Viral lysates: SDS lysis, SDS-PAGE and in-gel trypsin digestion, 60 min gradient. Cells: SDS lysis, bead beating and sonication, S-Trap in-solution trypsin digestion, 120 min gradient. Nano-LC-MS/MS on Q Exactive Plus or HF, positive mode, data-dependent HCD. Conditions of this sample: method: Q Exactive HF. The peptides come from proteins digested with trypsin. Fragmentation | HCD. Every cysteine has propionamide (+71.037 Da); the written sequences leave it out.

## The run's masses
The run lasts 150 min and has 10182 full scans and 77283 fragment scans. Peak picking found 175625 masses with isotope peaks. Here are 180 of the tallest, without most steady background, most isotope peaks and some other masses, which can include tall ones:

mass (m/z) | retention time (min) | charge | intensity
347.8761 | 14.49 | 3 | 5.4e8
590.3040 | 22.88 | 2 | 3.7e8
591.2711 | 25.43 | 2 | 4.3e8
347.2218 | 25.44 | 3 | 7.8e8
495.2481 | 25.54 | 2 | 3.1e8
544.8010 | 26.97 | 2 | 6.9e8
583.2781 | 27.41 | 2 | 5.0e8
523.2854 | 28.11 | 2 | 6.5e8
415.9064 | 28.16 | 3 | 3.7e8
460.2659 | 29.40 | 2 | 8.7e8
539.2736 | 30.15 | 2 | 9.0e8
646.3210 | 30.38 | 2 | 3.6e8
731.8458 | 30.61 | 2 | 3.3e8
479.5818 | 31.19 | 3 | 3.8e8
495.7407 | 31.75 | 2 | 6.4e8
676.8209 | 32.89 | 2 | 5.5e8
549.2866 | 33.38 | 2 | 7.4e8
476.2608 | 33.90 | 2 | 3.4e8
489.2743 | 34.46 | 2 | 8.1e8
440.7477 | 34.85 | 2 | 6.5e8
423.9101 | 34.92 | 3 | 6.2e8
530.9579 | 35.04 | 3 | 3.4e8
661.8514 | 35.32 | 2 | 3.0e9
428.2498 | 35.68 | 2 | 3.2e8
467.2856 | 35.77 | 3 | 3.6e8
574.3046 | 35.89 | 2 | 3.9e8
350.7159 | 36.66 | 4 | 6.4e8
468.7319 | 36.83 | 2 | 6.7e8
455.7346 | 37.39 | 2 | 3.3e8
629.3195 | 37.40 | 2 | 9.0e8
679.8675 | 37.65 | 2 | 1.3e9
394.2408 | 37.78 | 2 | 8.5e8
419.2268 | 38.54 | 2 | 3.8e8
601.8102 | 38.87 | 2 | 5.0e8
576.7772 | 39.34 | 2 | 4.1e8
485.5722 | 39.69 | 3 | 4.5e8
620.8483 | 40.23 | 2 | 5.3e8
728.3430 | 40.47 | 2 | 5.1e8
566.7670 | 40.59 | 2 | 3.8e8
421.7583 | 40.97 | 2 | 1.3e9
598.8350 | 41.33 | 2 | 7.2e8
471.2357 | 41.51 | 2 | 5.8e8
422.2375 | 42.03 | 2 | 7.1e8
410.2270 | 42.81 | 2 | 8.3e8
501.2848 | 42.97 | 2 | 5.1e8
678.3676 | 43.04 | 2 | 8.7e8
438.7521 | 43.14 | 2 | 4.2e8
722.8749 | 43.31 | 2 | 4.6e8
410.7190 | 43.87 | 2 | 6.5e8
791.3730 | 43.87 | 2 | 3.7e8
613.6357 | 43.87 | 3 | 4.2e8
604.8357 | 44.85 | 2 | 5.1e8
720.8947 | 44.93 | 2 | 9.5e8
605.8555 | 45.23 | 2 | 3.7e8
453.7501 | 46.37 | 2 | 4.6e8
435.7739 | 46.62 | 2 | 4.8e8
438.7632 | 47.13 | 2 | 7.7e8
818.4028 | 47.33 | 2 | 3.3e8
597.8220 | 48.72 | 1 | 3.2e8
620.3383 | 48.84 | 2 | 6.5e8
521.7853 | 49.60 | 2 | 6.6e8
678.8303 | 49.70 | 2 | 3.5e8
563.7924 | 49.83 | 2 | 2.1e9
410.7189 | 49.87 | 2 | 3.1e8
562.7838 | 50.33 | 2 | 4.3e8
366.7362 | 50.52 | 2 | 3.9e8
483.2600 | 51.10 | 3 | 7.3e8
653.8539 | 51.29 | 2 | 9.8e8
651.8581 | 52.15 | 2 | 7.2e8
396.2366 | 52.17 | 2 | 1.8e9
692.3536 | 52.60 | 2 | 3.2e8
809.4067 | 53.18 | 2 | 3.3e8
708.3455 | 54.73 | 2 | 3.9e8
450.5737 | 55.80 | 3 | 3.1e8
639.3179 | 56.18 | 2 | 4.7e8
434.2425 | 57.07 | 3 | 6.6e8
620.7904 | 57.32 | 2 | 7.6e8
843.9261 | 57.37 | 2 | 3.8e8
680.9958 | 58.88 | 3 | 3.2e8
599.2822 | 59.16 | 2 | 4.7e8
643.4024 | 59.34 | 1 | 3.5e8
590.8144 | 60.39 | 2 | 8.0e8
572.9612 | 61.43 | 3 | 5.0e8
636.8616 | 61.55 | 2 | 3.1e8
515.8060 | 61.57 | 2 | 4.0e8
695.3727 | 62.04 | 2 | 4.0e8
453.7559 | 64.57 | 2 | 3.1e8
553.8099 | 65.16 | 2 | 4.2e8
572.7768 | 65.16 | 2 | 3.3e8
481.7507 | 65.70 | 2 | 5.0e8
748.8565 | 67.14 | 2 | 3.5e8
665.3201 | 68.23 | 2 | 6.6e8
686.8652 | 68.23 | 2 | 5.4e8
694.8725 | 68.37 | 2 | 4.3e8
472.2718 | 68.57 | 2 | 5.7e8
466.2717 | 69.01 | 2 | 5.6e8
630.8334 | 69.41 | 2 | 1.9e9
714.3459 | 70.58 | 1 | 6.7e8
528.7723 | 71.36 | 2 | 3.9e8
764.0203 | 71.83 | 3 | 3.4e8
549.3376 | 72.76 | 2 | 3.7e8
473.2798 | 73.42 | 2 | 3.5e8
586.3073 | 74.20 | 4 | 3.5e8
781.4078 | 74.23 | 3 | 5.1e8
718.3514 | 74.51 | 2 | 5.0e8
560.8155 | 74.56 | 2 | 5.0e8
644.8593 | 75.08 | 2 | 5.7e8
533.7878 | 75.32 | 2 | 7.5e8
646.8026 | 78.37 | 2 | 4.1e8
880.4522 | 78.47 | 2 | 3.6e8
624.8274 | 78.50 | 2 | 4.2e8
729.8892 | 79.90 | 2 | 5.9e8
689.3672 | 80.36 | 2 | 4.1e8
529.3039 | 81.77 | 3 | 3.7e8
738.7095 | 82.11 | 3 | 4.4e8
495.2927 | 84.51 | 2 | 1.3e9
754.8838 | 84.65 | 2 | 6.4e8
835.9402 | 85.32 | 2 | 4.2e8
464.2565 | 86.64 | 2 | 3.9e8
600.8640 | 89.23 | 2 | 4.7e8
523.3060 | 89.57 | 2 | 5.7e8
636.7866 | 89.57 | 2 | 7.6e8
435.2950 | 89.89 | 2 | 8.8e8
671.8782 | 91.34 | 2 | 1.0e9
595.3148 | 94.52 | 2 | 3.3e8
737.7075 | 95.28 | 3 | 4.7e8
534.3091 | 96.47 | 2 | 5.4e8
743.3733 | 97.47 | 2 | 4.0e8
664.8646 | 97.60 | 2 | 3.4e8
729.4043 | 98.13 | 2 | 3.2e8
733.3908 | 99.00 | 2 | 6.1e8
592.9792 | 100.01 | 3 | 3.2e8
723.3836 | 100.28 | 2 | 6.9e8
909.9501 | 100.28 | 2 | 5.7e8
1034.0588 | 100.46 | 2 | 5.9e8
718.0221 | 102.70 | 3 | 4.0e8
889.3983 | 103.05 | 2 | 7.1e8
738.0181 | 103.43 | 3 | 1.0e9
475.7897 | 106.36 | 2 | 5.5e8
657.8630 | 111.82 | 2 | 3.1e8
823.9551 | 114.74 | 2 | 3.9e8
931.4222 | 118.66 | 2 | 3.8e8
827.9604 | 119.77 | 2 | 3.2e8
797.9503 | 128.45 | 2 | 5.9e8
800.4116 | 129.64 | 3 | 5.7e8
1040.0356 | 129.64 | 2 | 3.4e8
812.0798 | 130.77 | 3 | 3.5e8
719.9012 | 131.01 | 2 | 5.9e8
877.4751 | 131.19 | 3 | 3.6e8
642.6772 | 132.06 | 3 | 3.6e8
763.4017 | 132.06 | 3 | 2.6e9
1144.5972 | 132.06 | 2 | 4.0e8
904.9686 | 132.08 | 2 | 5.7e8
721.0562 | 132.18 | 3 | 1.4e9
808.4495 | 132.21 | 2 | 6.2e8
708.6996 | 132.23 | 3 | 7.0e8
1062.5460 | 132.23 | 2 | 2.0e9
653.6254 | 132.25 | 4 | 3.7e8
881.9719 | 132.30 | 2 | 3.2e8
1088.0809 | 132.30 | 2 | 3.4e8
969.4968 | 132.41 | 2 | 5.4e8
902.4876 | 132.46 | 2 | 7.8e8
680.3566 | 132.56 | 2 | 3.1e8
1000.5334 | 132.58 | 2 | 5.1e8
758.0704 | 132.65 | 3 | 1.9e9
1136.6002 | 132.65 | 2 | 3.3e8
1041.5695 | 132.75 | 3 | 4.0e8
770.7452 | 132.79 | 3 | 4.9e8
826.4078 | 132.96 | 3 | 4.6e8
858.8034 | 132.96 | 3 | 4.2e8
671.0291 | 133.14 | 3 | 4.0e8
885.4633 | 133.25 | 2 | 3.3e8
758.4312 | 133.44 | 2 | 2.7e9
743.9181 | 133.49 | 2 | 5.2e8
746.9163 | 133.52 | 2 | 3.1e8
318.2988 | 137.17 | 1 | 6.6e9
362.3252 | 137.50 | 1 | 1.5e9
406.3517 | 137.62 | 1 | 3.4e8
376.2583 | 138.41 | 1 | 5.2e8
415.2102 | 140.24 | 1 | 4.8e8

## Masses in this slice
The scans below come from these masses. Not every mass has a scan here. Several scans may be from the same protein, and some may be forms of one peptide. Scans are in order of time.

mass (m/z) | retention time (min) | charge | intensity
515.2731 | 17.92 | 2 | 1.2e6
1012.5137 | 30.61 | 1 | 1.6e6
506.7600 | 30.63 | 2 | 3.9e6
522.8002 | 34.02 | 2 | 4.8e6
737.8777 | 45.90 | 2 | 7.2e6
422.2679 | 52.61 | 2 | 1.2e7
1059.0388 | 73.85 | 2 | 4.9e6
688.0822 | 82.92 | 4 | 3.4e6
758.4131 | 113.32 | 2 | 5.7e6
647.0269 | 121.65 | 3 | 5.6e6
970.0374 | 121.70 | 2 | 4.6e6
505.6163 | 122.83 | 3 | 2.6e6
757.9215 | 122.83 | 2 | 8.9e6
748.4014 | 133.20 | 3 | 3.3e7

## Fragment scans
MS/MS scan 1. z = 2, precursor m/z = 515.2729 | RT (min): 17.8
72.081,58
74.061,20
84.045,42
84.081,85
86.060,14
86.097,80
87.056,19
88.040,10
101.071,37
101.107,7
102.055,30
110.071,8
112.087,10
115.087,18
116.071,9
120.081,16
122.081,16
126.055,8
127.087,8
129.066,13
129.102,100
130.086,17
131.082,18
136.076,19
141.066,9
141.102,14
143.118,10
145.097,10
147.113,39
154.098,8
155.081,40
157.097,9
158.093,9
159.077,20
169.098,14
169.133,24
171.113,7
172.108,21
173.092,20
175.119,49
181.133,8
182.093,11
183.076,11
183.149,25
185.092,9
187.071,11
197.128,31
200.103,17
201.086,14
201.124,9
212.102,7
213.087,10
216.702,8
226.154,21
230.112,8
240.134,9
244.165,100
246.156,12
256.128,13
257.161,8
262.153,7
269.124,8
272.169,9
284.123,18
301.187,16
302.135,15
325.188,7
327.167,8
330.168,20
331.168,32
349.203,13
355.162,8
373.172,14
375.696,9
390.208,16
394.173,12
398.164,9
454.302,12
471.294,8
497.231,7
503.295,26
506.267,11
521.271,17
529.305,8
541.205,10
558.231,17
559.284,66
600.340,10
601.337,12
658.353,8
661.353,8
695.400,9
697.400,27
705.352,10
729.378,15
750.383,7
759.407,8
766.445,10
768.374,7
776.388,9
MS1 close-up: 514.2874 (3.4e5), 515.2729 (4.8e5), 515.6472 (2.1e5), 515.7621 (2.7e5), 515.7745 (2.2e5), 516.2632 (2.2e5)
Assigned peaks:
m/z 244.165: y(2)
m/z 129.102: y(1)-H2O
m/z 84.081: imm. K-NH3
m/z 86.097: imm. L/I
m/z 84.045: imm. Q-NH3
m/z 147.113: y(1)
m/z 101.071: a(1)
m/z 172.108: a(2)
m/z 226.154: y(2)-H2O
m/z 74.061: imm. T
m/z 200.103: b(2)
m/z 130.086: y(1)-NH3
m/z 558.231: b(6)-H2O
m/z 454.302: y(4)
m/z 601.337: y(5)
m/z 183.076: b(2)-NH3
m/z 506.267: prec-H2O^2+
m/z 182.093: b(2)-H2O
m/z 766.445: y(8)-CH4SO
m/z 759.407: y(7)
m/z 230.112: int. AGT
m/z 212.102: int. AGT-H2O
m/z 101.107: imm. K
m/z 768.374: b(8)-H2O
Assignment: QAAGTM[Oxidation]PIPK, 99%

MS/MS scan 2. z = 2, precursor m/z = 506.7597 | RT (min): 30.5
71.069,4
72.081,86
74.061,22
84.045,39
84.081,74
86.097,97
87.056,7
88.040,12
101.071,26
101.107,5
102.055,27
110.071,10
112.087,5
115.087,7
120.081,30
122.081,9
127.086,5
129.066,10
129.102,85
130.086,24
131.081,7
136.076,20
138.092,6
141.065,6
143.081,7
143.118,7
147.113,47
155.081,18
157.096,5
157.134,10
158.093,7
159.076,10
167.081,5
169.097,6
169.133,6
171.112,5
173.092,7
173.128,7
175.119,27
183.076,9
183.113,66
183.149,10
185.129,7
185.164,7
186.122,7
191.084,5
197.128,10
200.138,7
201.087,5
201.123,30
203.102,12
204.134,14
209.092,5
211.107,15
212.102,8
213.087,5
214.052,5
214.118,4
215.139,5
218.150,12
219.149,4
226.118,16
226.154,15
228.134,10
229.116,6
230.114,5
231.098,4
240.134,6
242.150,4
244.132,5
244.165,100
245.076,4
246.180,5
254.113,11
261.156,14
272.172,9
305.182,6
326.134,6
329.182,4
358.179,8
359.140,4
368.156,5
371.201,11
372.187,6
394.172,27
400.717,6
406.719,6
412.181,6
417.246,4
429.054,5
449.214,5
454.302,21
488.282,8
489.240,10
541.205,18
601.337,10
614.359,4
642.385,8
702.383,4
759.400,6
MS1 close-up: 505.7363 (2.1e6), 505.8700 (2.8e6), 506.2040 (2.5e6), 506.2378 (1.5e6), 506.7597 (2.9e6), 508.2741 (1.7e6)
Against scan 1, the neutral mass is about 17.03 Da lighter. Shared peaks include that scan's y(1), y(2), y(4), y(5) and y(7). Moved by the same mass: that scan's b(2) to 183.076.
Assigned peaks:
m/z 244.165: y(2)
m/z 86.097: imm. L/I
m/z 129.102: y(1)-H2O
m/z 84.081: imm. K-NH3
m/z 147.113: y(1)
m/z 84.045: a(1)
m/z 394.172: b(5)-H2O
m/z 101.071: imm. Q
m/z 130.086: y(1)-NH3
m/z 74.061: imm. T
m/z 454.302: y(4)
m/z 541.205: b(6)-H2O
m/z 155.081: a(2)
m/z 226.118: a(3)
m/z 226.154: y(2)-H2O
m/z 371.201: y(7)-H2O^2+
m/z 254.113: b(3)
m/z 601.337: y(5)
m/z 183.076: b(2)
m/z 212.102: int. AGT-H2O
m/z 358.179: int. M[Oxidation]PI
m/z 759.400: y(7)
m/z 412.181: b(5)
m/z 406.719: y(8)-H2O^2+
m/z 101.107: imm. K
m/z 230.114: int. AGT
m/z 702.383: y(6)
Assignment: [Gln->pyro-Glu]-QAAGTM[Oxidation]PIPK, 99%

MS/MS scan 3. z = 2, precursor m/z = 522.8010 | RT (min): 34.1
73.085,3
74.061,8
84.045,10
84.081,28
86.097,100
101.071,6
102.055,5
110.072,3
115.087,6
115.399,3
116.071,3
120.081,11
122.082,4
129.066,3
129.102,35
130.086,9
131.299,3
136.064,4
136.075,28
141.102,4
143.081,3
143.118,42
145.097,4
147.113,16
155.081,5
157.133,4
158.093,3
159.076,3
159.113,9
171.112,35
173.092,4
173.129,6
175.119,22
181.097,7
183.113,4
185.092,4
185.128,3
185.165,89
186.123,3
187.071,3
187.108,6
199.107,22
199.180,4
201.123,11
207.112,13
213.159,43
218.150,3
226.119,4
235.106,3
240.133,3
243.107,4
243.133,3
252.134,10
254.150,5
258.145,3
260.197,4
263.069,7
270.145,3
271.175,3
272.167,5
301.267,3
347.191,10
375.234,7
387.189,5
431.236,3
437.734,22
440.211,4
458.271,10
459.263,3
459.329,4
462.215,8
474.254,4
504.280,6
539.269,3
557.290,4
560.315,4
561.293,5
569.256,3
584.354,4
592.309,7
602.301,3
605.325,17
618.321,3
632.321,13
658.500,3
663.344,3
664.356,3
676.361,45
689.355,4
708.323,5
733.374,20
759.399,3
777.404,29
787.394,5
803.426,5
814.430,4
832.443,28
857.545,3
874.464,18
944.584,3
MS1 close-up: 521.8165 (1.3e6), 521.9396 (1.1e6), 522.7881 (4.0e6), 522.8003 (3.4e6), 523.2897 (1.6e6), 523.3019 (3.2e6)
Assigned peaks:
m/z 86.097: imm. L/I
m/z 185.165: a(2)
m/z 213.159: b(2)
m/z 129.102: y(1)-H2O
m/z 832.443: y(8)
m/z 84.081: imm. K-NH3
m/z 733.374: y(7)
m/z 147.113: y(1)
m/z 632.321: y(6)
m/z 347.191: y(3)
m/z 84.045: imm. E-H2O
m/z 130.086: y(1)-NH3
m/z 462.215: y(4)
m/z 74.061: imm. T
m/z 561.293: y(5)
m/z 102.055: imm. E
m/z 387.189: int. TAVD
m/z 814.430: y(8)-H2O
m/z 258.145: y(2)-H2O
Assignment: VIVTAVDAEK, 99%

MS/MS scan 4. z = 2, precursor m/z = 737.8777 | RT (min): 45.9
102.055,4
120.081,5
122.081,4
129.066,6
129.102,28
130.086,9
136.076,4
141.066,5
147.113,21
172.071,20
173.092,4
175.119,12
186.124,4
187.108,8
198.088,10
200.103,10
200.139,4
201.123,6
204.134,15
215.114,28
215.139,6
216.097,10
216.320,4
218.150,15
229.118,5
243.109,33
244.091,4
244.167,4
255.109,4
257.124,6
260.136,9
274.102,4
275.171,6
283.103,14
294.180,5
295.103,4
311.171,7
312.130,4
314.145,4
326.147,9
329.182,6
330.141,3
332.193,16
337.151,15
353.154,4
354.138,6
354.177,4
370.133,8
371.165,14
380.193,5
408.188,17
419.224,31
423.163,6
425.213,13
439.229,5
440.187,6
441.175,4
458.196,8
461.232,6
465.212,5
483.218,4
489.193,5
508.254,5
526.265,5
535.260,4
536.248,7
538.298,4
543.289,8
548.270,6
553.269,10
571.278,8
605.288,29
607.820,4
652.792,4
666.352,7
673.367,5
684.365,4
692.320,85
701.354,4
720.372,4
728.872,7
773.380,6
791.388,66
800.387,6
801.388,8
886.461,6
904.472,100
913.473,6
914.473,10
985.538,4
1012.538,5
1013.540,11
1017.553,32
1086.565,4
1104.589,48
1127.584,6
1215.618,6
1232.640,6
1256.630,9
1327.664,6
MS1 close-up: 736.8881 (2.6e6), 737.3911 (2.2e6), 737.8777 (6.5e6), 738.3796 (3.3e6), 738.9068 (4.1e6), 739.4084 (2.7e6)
Assigned peaks:
m/z 129.102: y(1)-H2O
m/z 147.113: y(1)
m/z 218.150: y(2)
m/z 1013.540: b(9) 13C
m/z 914.473: b(8) 13C
m/z 130.086: y(1)-NH3
m/z 1256.630: b(11)
m/z 801.388: b(7) 13C
m/z 543.289: b(5)
m/z 728.872: prec-NH3^2+
m/z 201.123: y(2)-NH3
m/z 329.182: y(3)-H2O
m/z 913.473: b(8)
m/z 1327.664: b(12)
m/z 1127.584: b(10)
m/z 800.387: b(7)
m/z 1012.538: b(9)
m/z 526.265: b(5)-NH3
m/z 102.055: imm. E
m/z 200.139: y(2)-H2O
Assignment: SREVAQELVDEAK isolated at M+1, 75%

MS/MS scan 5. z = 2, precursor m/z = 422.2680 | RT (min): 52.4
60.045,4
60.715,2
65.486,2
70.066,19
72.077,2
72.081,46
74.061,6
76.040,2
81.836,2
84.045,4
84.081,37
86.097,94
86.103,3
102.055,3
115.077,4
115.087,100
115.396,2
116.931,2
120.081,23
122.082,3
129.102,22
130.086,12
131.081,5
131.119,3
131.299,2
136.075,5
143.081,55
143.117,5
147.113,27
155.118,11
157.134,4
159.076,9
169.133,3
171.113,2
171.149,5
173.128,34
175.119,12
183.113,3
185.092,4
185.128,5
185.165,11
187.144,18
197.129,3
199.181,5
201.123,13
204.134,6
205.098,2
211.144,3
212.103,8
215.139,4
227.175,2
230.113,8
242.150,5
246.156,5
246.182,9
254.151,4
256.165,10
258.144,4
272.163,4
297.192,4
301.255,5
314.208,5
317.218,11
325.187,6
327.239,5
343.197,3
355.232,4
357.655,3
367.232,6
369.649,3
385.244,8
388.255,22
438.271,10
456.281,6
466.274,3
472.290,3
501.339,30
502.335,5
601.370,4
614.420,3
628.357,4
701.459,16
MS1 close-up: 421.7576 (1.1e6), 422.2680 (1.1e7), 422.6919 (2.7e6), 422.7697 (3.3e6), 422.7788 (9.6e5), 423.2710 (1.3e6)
Assigned peaks:
m/z 115.087: a(2)
m/z 86.097: imm. L/I
m/z 143.081: b(2)
m/z 72.081: imm. V
m/z 84.081: imm. K-NH3
m/z 173.128: int. SI-CO
m/z 501.339: y(5)
m/z 147.113: y(1)
m/z 388.255: y(4)
m/z 129.102: y(1)-H2O
m/z 701.459: y(7)
m/z 201.123: int. SI
m/z 130.086: y(1)-NH3
m/z 317.218: y(3)
m/z 256.165: int. LAA
m/z 438.271: b(5)-H2O
m/z 159.076: int. AS
m/z 246.182: y(2)
m/z 230.113: b(3)
m/z 385.244: int. ASIL
m/z 212.103: b(3)-H2O
m/z 456.281: b(5)
m/z 325.187: b(4)-H2O
m/z 199.181: int. IL-CO
m/z 242.150: int. AAV
m/z 143.117: int. AV-CO
m/z 131.081: int. AS-CO
m/z 314.208: int. SIL
m/z 185.128: int. LA
m/z 60.045: imm. S
m/z 254.151: int. ASI-H2O
m/z 272.163: int. ASI
m/z 355.232: int. LAAV
m/z 157.134: int. LA-CO
m/z 614.420: y(6)
m/z 343.197: b(4)
m/z 183.113: int. SI-H2O
m/z 227.175: int. IL
m/z 171.113: int. AV
Assignment: AASILAAVK, 99%

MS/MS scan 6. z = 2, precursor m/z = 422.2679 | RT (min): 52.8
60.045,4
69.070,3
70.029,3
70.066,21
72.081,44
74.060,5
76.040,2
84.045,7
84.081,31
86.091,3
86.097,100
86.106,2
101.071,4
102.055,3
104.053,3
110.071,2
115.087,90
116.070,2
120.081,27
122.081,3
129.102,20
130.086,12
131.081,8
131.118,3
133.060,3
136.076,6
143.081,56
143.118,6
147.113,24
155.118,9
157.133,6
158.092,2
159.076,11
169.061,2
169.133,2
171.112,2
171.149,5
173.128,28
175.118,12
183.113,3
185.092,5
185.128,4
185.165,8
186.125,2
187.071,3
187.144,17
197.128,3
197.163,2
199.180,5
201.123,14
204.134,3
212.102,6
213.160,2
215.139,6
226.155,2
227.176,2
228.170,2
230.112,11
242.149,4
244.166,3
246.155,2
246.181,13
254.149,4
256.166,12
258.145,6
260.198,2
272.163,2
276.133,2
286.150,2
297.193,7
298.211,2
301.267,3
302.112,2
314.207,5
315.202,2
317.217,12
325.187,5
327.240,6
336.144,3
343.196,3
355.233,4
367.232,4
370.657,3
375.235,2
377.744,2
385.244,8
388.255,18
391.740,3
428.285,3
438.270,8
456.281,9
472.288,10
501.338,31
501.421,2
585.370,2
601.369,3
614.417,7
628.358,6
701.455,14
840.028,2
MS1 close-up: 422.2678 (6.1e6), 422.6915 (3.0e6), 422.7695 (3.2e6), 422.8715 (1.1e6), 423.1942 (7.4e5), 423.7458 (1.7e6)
The same precursor as scan 5 and at about the same time. The peaks in common include scan 5's b(5), y(1), y(2), y(3), y(4), y(5), y(6) and y(7).
Assigned peaks:
m/z 86.097: imm. L/I
m/z 115.087: a(2)
m/z 143.081: b(2)
m/z 72.081: imm. V
m/z 501.338: y(5)
m/z 84.081: imm. K-NH3
m/z 173.128: int. SI-CO
m/z 147.113: y(1)
m/z 129.102: y(1)-H2O
m/z 388.255: y(4)
m/z 201.123: int. SI
m/z 701.455: y(7)
m/z 246.181: y(2)
m/z 317.217: y(3)
m/z 256.166: int. LAA
m/z 130.086: y(1)-NH3
m/z 159.076: int. AS
m/z 230.112: b(3)
m/z 456.281: b(5)
m/z 438.270: b(5)-H2O
m/z 131.081: int. AS-CO
m/z 385.244: int. ASIL
m/z 614.417: y(6)
m/z 212.102: b(3)-H2O
m/z 157.133: int. LA-CO
m/z 143.118: int. AV-CO
m/z 314.207: int. SIL
m/z 199.180: int. IL-CO
m/z 325.187: b(4)-H2O
m/z 185.128: int. LA
m/z 242.149: int. AAV
m/z 60.045: imm. S
m/z 355.233: int. LAAV
m/z 343.196: b(4)
m/z 183.113: int. SI-H2O
m/z 428.285: a(5)
m/z 227.176: int. IL
m/z 298.211: int. ILA
m/z 228.170: y(2)-H2O
m/z 315.202: a(4)
m/z 171.112: int. AV
m/z 377.744: y(8)-H2O^2+
Assignment: AASILAAVK, 99%

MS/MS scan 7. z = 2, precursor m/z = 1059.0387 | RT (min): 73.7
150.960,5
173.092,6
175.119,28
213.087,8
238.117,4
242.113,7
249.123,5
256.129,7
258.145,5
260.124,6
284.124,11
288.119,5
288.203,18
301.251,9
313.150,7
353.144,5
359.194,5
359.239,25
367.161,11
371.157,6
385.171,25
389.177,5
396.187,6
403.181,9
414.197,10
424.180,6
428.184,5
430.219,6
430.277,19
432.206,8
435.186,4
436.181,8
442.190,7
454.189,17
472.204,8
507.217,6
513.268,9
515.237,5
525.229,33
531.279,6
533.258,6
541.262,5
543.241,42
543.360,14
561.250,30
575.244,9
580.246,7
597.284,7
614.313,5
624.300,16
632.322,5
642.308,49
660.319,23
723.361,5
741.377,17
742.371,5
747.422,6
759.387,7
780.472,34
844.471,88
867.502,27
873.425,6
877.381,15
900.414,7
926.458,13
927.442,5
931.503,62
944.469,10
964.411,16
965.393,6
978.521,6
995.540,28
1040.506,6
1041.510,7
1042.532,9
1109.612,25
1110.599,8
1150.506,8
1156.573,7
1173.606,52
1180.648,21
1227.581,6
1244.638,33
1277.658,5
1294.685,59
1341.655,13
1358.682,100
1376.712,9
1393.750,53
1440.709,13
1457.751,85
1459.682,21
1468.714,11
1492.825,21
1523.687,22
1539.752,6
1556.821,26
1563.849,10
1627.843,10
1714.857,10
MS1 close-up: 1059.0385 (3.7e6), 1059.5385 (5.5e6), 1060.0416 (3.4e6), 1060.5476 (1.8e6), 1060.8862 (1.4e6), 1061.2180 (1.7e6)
Assigned peaks:
m/z 1358.682: y(13)
m/z 844.471: y(8)
m/z 1457.751: y(14)
m/z 931.503: y(9)
m/z 1294.685: y(13)-CH4SO
m/z 1393.750: y(14)-CH4SO
m/z 1173.606: y(11)
m/z 642.308: b(7)-H2O
m/z 543.241: b(6)-H2O
m/z 780.472: y(8)-CH4SO
m/z 1244.638: y(12)
m/z 561.250: b(6)
m/z 175.119: y(1)
m/z 867.502: y(9)-CH4SO
m/z 1556.821: y(15)
m/z 1109.612: y(11)-CH4SO
m/z 385.171: b(4)-H2O
m/z 359.239: y(3)
m/z 660.319: b(7)
m/z 1492.825: y(15)-CH4SO
m/z 1180.648: y(12)-CH4SO
m/z 430.277: y(4)
m/z 288.203: y(2)
m/z 741.377: b(8)-H2O
m/z 543.360: y(5)
m/z 926.458: b(10)-H2O
m/z 1341.655: y(13)-NH3
m/z 284.124: b(3)-H2O
m/z 1627.843: y(16)
m/z 944.469: b(10)
m/z 1563.849: y(16)-CH4SO
m/z 403.181: b(4)
m/z 1042.532: y(10)-NH3
m/z 472.204: b(5)-H2O
m/z 213.087: b(2)-H2O
m/z 1156.573: y(11)-NH3
m/z 313.150: int. QSP
m/z 1041.510: b(11)-H2O 13C
m/z 242.113: int. SPG
m/z 759.387: b(8)
m/z 173.092: int. TA
m/z 1040.506: b(11)-H2O
m/z 260.124: int. ATS
m/z 747.422: y(7)
m/z 873.425: b(9)
m/z 533.258: a(6)
m/z 632.322: a(7)
m/z 927.442: b(10)-NH3
m/z 614.313: y(12)-NH3^2+
m/z 359.194: int. TSAV
m/z 258.145: int. SAV
Assignment: ETATSAVVNANQSPGM[Oxidation]LAAIR, 99%

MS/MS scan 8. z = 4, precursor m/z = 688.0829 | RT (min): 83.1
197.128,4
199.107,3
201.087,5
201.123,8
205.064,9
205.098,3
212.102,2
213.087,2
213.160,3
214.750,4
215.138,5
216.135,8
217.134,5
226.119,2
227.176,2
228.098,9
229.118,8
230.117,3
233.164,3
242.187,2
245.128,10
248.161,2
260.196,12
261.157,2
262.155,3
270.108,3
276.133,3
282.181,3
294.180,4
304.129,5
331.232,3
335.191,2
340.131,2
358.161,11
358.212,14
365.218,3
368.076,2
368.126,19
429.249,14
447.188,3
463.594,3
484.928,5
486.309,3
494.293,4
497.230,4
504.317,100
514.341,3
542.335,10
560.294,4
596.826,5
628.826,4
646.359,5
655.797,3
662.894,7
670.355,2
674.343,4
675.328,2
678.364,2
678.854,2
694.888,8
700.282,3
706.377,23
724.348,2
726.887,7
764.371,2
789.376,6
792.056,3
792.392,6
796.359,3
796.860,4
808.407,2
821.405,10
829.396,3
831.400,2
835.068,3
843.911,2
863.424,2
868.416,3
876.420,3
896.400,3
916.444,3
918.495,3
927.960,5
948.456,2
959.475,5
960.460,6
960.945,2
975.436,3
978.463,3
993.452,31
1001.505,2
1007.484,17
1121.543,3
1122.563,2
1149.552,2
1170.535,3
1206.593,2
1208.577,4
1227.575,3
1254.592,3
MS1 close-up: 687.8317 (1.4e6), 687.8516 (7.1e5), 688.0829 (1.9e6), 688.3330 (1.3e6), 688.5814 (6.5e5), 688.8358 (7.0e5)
Assigned peaks: no ion series assigned
Assignment: unassigned

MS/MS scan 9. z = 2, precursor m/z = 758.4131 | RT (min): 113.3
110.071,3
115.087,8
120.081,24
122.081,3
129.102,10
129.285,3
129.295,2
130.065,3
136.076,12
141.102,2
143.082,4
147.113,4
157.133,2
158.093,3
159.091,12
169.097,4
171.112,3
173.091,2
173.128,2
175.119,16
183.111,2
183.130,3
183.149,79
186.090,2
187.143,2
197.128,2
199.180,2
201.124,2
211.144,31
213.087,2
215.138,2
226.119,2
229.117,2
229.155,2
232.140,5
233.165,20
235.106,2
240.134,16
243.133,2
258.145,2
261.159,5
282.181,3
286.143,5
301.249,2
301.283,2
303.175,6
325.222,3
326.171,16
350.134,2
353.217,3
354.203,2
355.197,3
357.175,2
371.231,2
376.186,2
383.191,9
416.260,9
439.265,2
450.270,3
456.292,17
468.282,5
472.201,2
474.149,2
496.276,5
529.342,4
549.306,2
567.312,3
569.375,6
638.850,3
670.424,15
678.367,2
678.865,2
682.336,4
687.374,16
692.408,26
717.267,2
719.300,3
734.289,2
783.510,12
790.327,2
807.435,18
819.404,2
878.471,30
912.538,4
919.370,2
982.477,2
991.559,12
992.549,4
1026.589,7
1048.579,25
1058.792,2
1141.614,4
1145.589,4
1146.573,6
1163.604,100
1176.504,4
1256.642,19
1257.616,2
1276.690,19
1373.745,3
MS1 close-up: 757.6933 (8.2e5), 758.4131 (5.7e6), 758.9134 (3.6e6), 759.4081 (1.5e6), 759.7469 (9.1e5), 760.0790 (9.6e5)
Assigned peaks:
m/z 1163.604: y(10)
m/z 183.149: int. PL-CO
m/z 211.144: int. PL
m/z 878.471: y(7)
m/z 692.408: y(5)
m/z 1048.579: y(9)
m/z 1276.690: y(11)
m/z 807.435: y(6)
m/z 687.374: y(12)^2+
m/z 240.134: b(3)
m/z 175.119: y(1)
m/z 326.171: int. PLN[Deamidated]
m/z 136.076: imm. Y
m/z 991.559: y(8)
m/z 416.260: y(3)
m/z 383.191: int. PLN[Deamidated]G
m/z 115.087: a(2)
m/z 303.175: y(2)
m/z 1146.573: y(10)-NH3
m/z 496.276: y(8)^2+
m/z 1145.589: y(10)-H2O
m/z 143.082: b(2)
m/z 529.342: y(4)
m/z 169.097: int. AP
m/z 1373.745: y(12)
m/z 638.850: y(11)^2+
m/z 325.222: a(4)
m/z 567.312: int. PLN[Deamidated]GLA
m/z 282.181: int. APL
m/z 171.112: int. GL
m/z 158.093: y(1)-NH3
m/z 353.217: b(4)
m/z 201.124: int. LN[Deamidated]-CO
m/z 357.175: int. N[Deamidated]GLA
m/z 229.117: int. LN[Deamidated]
m/z 678.865: y(12)-NH3^2+
m/z 678.367: y(12)-H2O^2+
m/z 141.102: int. AP-CO
m/z 350.134: int. ADY
Assignment: AAPLN[Deamidated]GLADYIIQR, 99%

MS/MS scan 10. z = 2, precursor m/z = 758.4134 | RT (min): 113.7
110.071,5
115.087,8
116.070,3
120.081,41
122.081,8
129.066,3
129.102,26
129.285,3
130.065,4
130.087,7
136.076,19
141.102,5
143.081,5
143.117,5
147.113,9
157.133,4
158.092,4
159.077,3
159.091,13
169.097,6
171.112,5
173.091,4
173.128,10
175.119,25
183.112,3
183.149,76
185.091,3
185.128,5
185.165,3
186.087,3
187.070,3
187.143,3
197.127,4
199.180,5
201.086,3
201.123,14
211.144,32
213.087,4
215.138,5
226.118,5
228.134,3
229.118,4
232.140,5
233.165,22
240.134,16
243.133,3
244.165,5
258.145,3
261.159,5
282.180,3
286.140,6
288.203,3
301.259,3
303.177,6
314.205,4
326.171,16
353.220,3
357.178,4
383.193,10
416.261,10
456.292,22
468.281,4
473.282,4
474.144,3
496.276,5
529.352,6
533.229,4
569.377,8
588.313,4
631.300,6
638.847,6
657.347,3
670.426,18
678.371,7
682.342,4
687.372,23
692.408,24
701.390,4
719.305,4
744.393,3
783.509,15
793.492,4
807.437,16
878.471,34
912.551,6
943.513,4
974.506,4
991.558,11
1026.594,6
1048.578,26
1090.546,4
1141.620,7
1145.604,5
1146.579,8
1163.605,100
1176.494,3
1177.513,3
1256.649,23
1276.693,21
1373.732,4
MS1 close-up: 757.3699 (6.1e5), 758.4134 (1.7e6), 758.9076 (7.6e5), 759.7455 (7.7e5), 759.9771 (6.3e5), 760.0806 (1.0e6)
The same precursor as scan 9 and at about the same time. Recurring here: scan 9's y(8), y(8)^2+, y(9), y(10), y(11), y(11)^2+, y(12) and y(12)^2+.
Assigned peaks:
m/z 1163.605: y(10)
m/z 878.471: y(7)
m/z 1048.578: y(9)
m/z 175.119: y(1)
m/z 692.408: y(5)
m/z 687.372: y(12)^2+
m/z 1276.693: y(11)
m/z 136.076: imm. Y
m/z 807.437: y(6)
m/z 240.134: b(3)
m/z 326.171: int. PLN[Deamidated]
m/z 991.558: y(8)
m/z 416.261: y(3)
m/z 383.193: int. PLN[Deamidated]G
m/z 115.087: a(2)
m/z 1146.579: y(10)-NH3
m/z 678.371: y(12)-H2O^2+
m/z 638.847: y(11)^2+
m/z 286.140: int. LN[Deamidated]G
m/z 303.177: y(2)
m/z 1145.604: y(10)-H2O
m/z 143.081: b(2)
m/z 496.276: y(8)^2+
m/z 1373.732: y(12)
m/z 357.178: int. N[Deamidated]GLA
m/z 158.092: y(1)-NH3
m/z 282.180: int. APL
m/z 353.220: b(4)
Assignment: AAPLN[Deamidated]GLADYIIQR, 99%

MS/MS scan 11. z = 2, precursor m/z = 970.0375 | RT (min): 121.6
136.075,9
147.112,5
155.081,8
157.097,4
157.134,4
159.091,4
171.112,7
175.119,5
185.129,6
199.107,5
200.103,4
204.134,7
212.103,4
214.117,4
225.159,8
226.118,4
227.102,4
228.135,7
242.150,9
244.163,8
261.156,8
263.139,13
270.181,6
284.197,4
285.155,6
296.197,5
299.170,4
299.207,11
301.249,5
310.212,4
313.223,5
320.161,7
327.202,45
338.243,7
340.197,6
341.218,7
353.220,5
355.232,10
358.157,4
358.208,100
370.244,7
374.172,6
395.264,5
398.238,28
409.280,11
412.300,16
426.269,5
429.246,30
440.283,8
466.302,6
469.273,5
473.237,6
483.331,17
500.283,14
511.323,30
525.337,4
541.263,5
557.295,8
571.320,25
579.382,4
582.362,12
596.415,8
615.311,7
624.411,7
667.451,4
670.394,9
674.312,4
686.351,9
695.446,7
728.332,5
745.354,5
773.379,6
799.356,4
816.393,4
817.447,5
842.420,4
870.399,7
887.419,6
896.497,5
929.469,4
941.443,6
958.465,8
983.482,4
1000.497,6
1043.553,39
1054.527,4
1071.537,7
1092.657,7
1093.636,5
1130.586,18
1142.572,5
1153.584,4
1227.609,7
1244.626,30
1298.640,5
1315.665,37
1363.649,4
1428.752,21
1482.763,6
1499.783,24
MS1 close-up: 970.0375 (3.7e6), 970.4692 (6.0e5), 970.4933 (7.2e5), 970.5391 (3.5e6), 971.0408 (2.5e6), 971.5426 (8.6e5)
Assigned peaks:
m/z 358.208: y(4)
m/z 327.202: b(4)
m/z 1043.553: y(11)
m/z 1315.665: y(14)
m/z 511.323: b(6)
m/z 429.246: y(5)
m/z 1244.626: y(13)
m/z 571.320: y(7)
m/z 1499.783: y(16)
m/z 1428.752: y(15)
m/z 1130.586: y(12)
m/z 483.331: a(6)
m/z 500.283: y(6)
m/z 299.207: a(4)
m/z 355.232: int. IGIA
m/z 670.394: y(8)
m/z 242.150: int. GIA
m/z 155.081: int. PG
m/z 261.156: y(3)
m/z 596.415: a(7)
m/z 440.283: b(5)
m/z 1227.609: y(13)-NH3
m/z 204.134: y(2)
m/z 624.411: b(7)
m/z 695.446: b(8)
m/z 171.112: int. IG
m/z 615.311: int. PEFVAA
m/z 270.181: b(3)
m/z 340.197: y(4)-H2O
m/z 185.129: int. IA
m/z 1482.763: y(16)-NH3
m/z 374.172: int. PEF
m/z 473.237: int. PEFV
m/z 817.447: y(9)
m/z 147.112: y(1)
m/z 1298.640: y(14)-NH3
m/z 199.107: int. PE-CO
m/z 284.197: int. IGI
m/z 299.170: int. LAN
m/z 226.118: int. APG
m/z 212.103: int. PGG
m/z 157.134: int. IA-CO
m/z 929.469: y(10)-NH3
m/z 214.117: int. AAA
m/z 227.102: int. PE
m/z 157.097: b(2)
m/z 667.451: a(8)
Assignment: GVIGIALANSPEFVAAAPGGK, 99%

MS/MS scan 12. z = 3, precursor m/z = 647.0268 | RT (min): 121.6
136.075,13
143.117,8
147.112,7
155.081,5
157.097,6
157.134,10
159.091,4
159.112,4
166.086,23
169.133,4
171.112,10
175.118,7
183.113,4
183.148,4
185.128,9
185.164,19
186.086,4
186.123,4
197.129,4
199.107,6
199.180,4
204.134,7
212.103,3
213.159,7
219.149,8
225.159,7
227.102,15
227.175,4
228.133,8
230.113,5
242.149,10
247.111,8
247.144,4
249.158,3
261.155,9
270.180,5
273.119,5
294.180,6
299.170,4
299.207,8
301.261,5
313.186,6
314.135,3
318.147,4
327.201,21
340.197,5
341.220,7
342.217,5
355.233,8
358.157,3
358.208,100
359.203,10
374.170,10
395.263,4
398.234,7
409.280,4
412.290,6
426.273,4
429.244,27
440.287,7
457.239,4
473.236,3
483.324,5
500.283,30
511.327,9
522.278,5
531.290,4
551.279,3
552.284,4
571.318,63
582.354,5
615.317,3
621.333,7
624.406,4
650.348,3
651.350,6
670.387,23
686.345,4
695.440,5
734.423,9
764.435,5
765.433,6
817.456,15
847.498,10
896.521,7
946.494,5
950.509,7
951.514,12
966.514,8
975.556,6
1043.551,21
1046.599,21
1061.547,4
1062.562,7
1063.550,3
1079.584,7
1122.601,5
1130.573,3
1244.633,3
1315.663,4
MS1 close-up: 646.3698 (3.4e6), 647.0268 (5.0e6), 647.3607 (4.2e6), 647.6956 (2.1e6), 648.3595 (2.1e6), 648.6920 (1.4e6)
The same neutral mass as scan 11, at another charge and at about the same time. Shared peaks include scan 11's y(6), y(7), y(8), y(9), y(11), y(12), y(13) and y(14).
Assigned peaks:
m/z 358.208: y(4)
m/z 571.318: y(7)
m/z 500.283: y(6)
m/z 429.244: y(5)
m/z 670.387: y(8)
m/z 1043.551: y(11)
m/z 327.201: b(4)
m/z 185.164: int. VI-CO
m/z 817.456: y(9)
m/z 227.102: int. PE
m/z 242.149: int. GIA
m/z 171.112: int. IG
m/z 374.170: int. PEF
m/z 157.134: int. IA-CO
m/z 511.327: b(6)
m/z 261.155: y(3)
m/z 185.128: int. IA
m/z 299.207: a(4)
m/z 355.233: int. IGIA
m/z 143.117: int. IG-CO
m/z 219.149: int. FV-CO
m/z 213.159: int. VI
m/z 896.521: b(10)
m/z 440.287: b(5)
m/z 204.134: y(2)
m/z 147.112: y(1)
m/z 199.107: int. PE-CO
m/z 412.290: a(5)
m/z 313.186: int. VAAA
m/z 157.097: b(2)
m/z 975.556: b(11)-H2O
m/z 946.494: y(10)
m/z 695.440: b(8)
m/z 270.180: b(3)
m/z 483.324: a(6)
m/z 340.197: y(4)-H2O
m/z 155.081: int. PG
m/z 522.278: y(11)^2+
m/z 1122.601: b(12)
m/z 273.119: int. ANS
m/z 247.144: int. FV
m/z 624.406: b(7)
m/z 299.170: int. LAN
m/z 186.086: int. AN
m/z 1315.663: y(14)
m/z 186.123: y(2)-H2O
m/z 615.317: int. PEFVAA
m/z 1130.573: y(12)
m/z 1244.633: y(13)
m/z 314.135: int. SPE
m/z 473.236: int. PEFV
m/z 212.103: int. PGG
Assignment: GVIGIALANSPEFVAAAPGGK, 99%

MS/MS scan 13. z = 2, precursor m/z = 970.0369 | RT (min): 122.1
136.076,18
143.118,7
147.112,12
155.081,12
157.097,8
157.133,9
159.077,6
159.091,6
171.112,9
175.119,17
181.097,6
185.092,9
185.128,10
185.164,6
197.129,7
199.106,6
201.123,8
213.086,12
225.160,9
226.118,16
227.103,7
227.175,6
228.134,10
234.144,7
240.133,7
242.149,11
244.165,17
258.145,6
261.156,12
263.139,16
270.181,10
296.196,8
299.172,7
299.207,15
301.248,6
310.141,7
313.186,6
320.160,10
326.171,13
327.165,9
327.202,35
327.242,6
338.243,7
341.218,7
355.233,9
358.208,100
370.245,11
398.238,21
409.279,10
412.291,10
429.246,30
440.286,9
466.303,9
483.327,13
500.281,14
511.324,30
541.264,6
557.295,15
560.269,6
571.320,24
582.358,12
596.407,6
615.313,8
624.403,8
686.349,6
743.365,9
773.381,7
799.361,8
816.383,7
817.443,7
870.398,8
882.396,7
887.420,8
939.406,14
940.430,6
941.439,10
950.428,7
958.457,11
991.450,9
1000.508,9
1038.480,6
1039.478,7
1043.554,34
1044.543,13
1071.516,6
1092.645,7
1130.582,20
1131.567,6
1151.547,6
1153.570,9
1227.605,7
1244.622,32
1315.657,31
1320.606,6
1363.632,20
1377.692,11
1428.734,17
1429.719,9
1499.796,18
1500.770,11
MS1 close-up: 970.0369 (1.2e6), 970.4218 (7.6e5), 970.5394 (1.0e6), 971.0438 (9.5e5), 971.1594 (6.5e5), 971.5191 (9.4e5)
Same neutral mass as scan 12, at another charge and at about the same time. Recurring here: that scan's y(5), y(6), y(7), y(9), y(11), y(12), y(13) and y(14).
Assigned peaks:
m/z 358.208: y(4)
m/z 327.202: b(4)
m/z 1043.554: y(11)
m/z 1244.622: y(13)
m/z 1315.657: y(14)
m/z 429.246: y(5)
m/z 511.324: b(6)
m/z 571.320: y(7)
m/z 1130.582: y(12)
m/z 1499.796: y(16)
m/z 1428.734: y(15)
m/z 226.118: int. APG
m/z 299.207: a(4)
m/z 500.281: y(6)
m/z 483.327: a(6)
m/z 147.112: y(1)
m/z 261.156: y(3)
m/z 242.149: int. GIA
m/z 270.181: b(3)
m/z 412.291: a(5)
m/z 355.233: int. IGIA
m/z 440.286: b(5)
m/z 157.097: b(2)
m/z 615.313: int. PEFVAA
m/z 624.403: b(7)
m/z 1227.605: y(13)-NH3
m/z 817.443: y(9)
m/z 299.172: int. LAN
m/z 240.133: int. AAP
m/z 313.186: int. VAAA
Assignment: GVIGIALANSPEFVAAAPGGK, 99%

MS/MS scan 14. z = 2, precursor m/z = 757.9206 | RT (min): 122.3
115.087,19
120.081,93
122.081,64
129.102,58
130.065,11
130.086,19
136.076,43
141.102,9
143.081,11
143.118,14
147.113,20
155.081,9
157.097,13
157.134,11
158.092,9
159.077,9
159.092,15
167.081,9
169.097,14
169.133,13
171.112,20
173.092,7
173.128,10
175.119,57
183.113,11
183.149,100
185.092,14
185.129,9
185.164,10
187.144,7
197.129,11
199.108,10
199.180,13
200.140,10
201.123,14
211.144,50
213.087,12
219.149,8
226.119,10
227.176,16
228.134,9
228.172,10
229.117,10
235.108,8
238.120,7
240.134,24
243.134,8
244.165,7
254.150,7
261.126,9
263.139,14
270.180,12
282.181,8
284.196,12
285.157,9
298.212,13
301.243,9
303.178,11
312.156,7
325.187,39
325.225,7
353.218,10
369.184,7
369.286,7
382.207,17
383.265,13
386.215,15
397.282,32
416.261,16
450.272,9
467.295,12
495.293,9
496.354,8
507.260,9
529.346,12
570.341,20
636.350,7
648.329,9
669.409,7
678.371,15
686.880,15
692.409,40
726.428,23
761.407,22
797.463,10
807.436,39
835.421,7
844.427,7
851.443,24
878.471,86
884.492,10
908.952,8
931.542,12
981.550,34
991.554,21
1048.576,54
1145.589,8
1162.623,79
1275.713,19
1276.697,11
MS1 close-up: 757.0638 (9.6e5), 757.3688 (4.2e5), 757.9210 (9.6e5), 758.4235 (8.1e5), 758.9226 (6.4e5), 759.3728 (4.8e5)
Against scan 9, the neutral mass is about 0.98 Da lighter. The peaks in common include that scan's y(2), y(3), y(4), y(5), y(6), y(7), y(8) and y(9). Shifted by that mass, divided by the ion's charge: scan 9's y(10) to 1162.623, y(11) to 1275.713, y(12)^2+ to 686.880.
Assigned peaks:
m/z 878.471: y(7)
m/z 1162.623: y(10)
m/z 175.119: y(1)
m/z 1048.576: y(9)
m/z 136.076: imm. Y
m/z 692.409: y(5)
m/z 807.436: y(6)
m/z 325.187: int. PLN
m/z 240.134: b(3)
m/z 991.554: y(8)
m/z 115.087: a(2)
m/z 1275.713: y(11)
m/z 382.207: int. PLNG
m/z 416.261: y(3)
m/z 686.880: y(12)^2+
m/z 678.371: y(12)-NH3^2+
m/z 529.346: y(4)
m/z 303.178: y(2)
m/z 143.081: b(2)
m/z 353.218: b(4)
m/z 285.157: int. LNG
m/z 495.293: int. PLNGL
m/z 158.092: y(1)-NH3
m/z 507.260: b(6)-NH3
m/z 282.181: int. APL
m/z 1145.589: y(10)-NH3
m/z 325.225: a(4)
Assignment: AAPLNGLADYIIQR, 99%

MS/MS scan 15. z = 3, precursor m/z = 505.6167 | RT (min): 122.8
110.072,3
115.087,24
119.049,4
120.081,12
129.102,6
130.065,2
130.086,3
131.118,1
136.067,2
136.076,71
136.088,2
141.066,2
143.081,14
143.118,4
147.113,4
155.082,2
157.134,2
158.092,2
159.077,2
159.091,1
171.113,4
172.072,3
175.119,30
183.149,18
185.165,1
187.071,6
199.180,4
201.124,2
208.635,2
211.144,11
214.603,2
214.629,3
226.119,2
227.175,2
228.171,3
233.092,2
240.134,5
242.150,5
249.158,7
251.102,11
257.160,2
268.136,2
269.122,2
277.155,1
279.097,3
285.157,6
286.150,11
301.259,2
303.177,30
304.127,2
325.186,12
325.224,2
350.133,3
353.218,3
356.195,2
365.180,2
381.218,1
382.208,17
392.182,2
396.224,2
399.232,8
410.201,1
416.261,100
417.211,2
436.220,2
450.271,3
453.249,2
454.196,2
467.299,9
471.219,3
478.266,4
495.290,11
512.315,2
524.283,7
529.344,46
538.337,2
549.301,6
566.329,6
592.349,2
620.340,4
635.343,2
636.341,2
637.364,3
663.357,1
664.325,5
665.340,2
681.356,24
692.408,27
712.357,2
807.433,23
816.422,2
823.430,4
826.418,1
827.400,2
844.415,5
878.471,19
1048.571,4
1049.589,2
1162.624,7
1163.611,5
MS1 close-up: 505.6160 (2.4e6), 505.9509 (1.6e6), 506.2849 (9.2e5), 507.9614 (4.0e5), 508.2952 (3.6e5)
Same neutral mass as scan 14, at another charge. Recurring here: that scan's y(2), y(3), y(4), y(5), y(6), y(7), y(9) and y(10).
Assigned peaks:
m/z 416.261: y(3)
m/z 136.076: imm. Y
m/z 529.344: y(4)
m/z 175.119: y(1)
m/z 303.177: y(2)
m/z 692.408: y(5)
m/z 115.087: a(2)
m/z 807.433: y(6)
m/z 878.471: y(7)
m/z 183.149: int. PL-CO
m/z 382.208: int. PLNG
m/z 143.081: b(2)
m/z 325.186: int. PLN
m/z 211.144: int. PL
m/z 286.150: y(2)-NH3
m/z 495.290: int. PLNGL
m/z 251.102: int. DY-CO
m/z 399.232: y(3)-NH3
m/z 1162.624: y(10)
m/z 249.158: int. YI-CO
m/z 524.283: b(6)
m/z 187.071: int. AD
m/z 285.157: int. LNG
m/z 566.329: int. PLNGLA
m/z 242.150: int. IQ
m/z 240.134: b(3)
m/z 1048.571: y(9)
m/z 199.180: int. II-CO
m/z 620.340: b(7)-NH3
m/z 823.430: b(9)
m/z 143.118: int. GL-CO
m/z 171.113: int. GL
m/z 637.364: b(7)
m/z 279.097: int. DY
m/z 172.072: int. NG
m/z 353.218: b(4)
m/z 350.133: int. ADY
m/z 392.182: int. DYI
m/z 159.077: int. AD-CO
m/z 227.175: int. II
m/z 158.092: y(1)-NH3
m/z 356.195: int. NGLA
m/z 208.635: y(3)^2+
m/z 325.224: a(4)
m/z 512.315: y(4)-NH3
m/z 396.224: int. APLN
m/z 277.155: int. YI
Assignment: AAPLNGLADYIIQR, 99%

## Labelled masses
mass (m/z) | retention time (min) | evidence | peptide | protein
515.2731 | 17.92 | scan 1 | QAAGTM[Oxidation]PIPK | Malate dehydrogenase (A0A7S0E7G3)
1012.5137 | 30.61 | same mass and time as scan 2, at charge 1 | [Gln->pyro-Glu]-QAAGTM[Oxidation]PIPK | Malate dehydrogenase (A0A7S0E7G3)
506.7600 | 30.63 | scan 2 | [Gln->pyro-Glu]-QAAGTM[Oxidation]PIPK | Malate dehydrogenase (A0A7S0E7G3)
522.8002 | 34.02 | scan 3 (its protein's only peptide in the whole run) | VIVTAVDAEK | S1 motif domain-containing protein (A0A7S0ECN0) (rests on one peptide)
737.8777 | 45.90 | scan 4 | SREVAQELVDEAK isolated at M+1 (uncertain) | Geranylgeranyl diphosphate synthase (A0A7S0HFI3), if the peptide is right
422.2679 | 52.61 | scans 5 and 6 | AASILAAVK | Malate dehydrogenase (A0A7S0E7G3)
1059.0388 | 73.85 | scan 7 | ETATSAVVNANQSPGM[Oxidation]LAAIR | Malate dehydrogenase (A0A7S0E7G3)
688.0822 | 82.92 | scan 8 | unlabelled | -
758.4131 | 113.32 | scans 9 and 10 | AAPLN[Deamidated]GLADYIIQR | Geranylgeranyl diphosphate synthase (A0A7S0HFI3)
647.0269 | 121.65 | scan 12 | GVIGIALANSPEFVAAAPGGK | Malate dehydrogenase (A0A7S0E7G3)
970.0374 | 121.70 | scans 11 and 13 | GVIGIALANSPEFVAAAPGGK | Malate dehydrogenase (A0A7S0E7G3)
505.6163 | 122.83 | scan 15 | AAPLNGLADYIIQR | Geranylgeranyl diphosphate synthase (A0A7S0HFI3)
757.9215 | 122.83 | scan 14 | AAPLNGLADYIIQR | Geranylgeranyl diphosphate synthase (A0A7S0HFI3)
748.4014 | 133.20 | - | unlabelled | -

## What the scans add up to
- Scans 1, 2, 5, 6, 7, 11, 12 and 13: 4 peptides of Malate dehydrogenase (PANT1444_LOCUS4960, A0A7S0E7G3, Phaeocystis antarctica). These scans cover residues 112-132, 173-193, 321-329 and 350-359 of its 375 residues.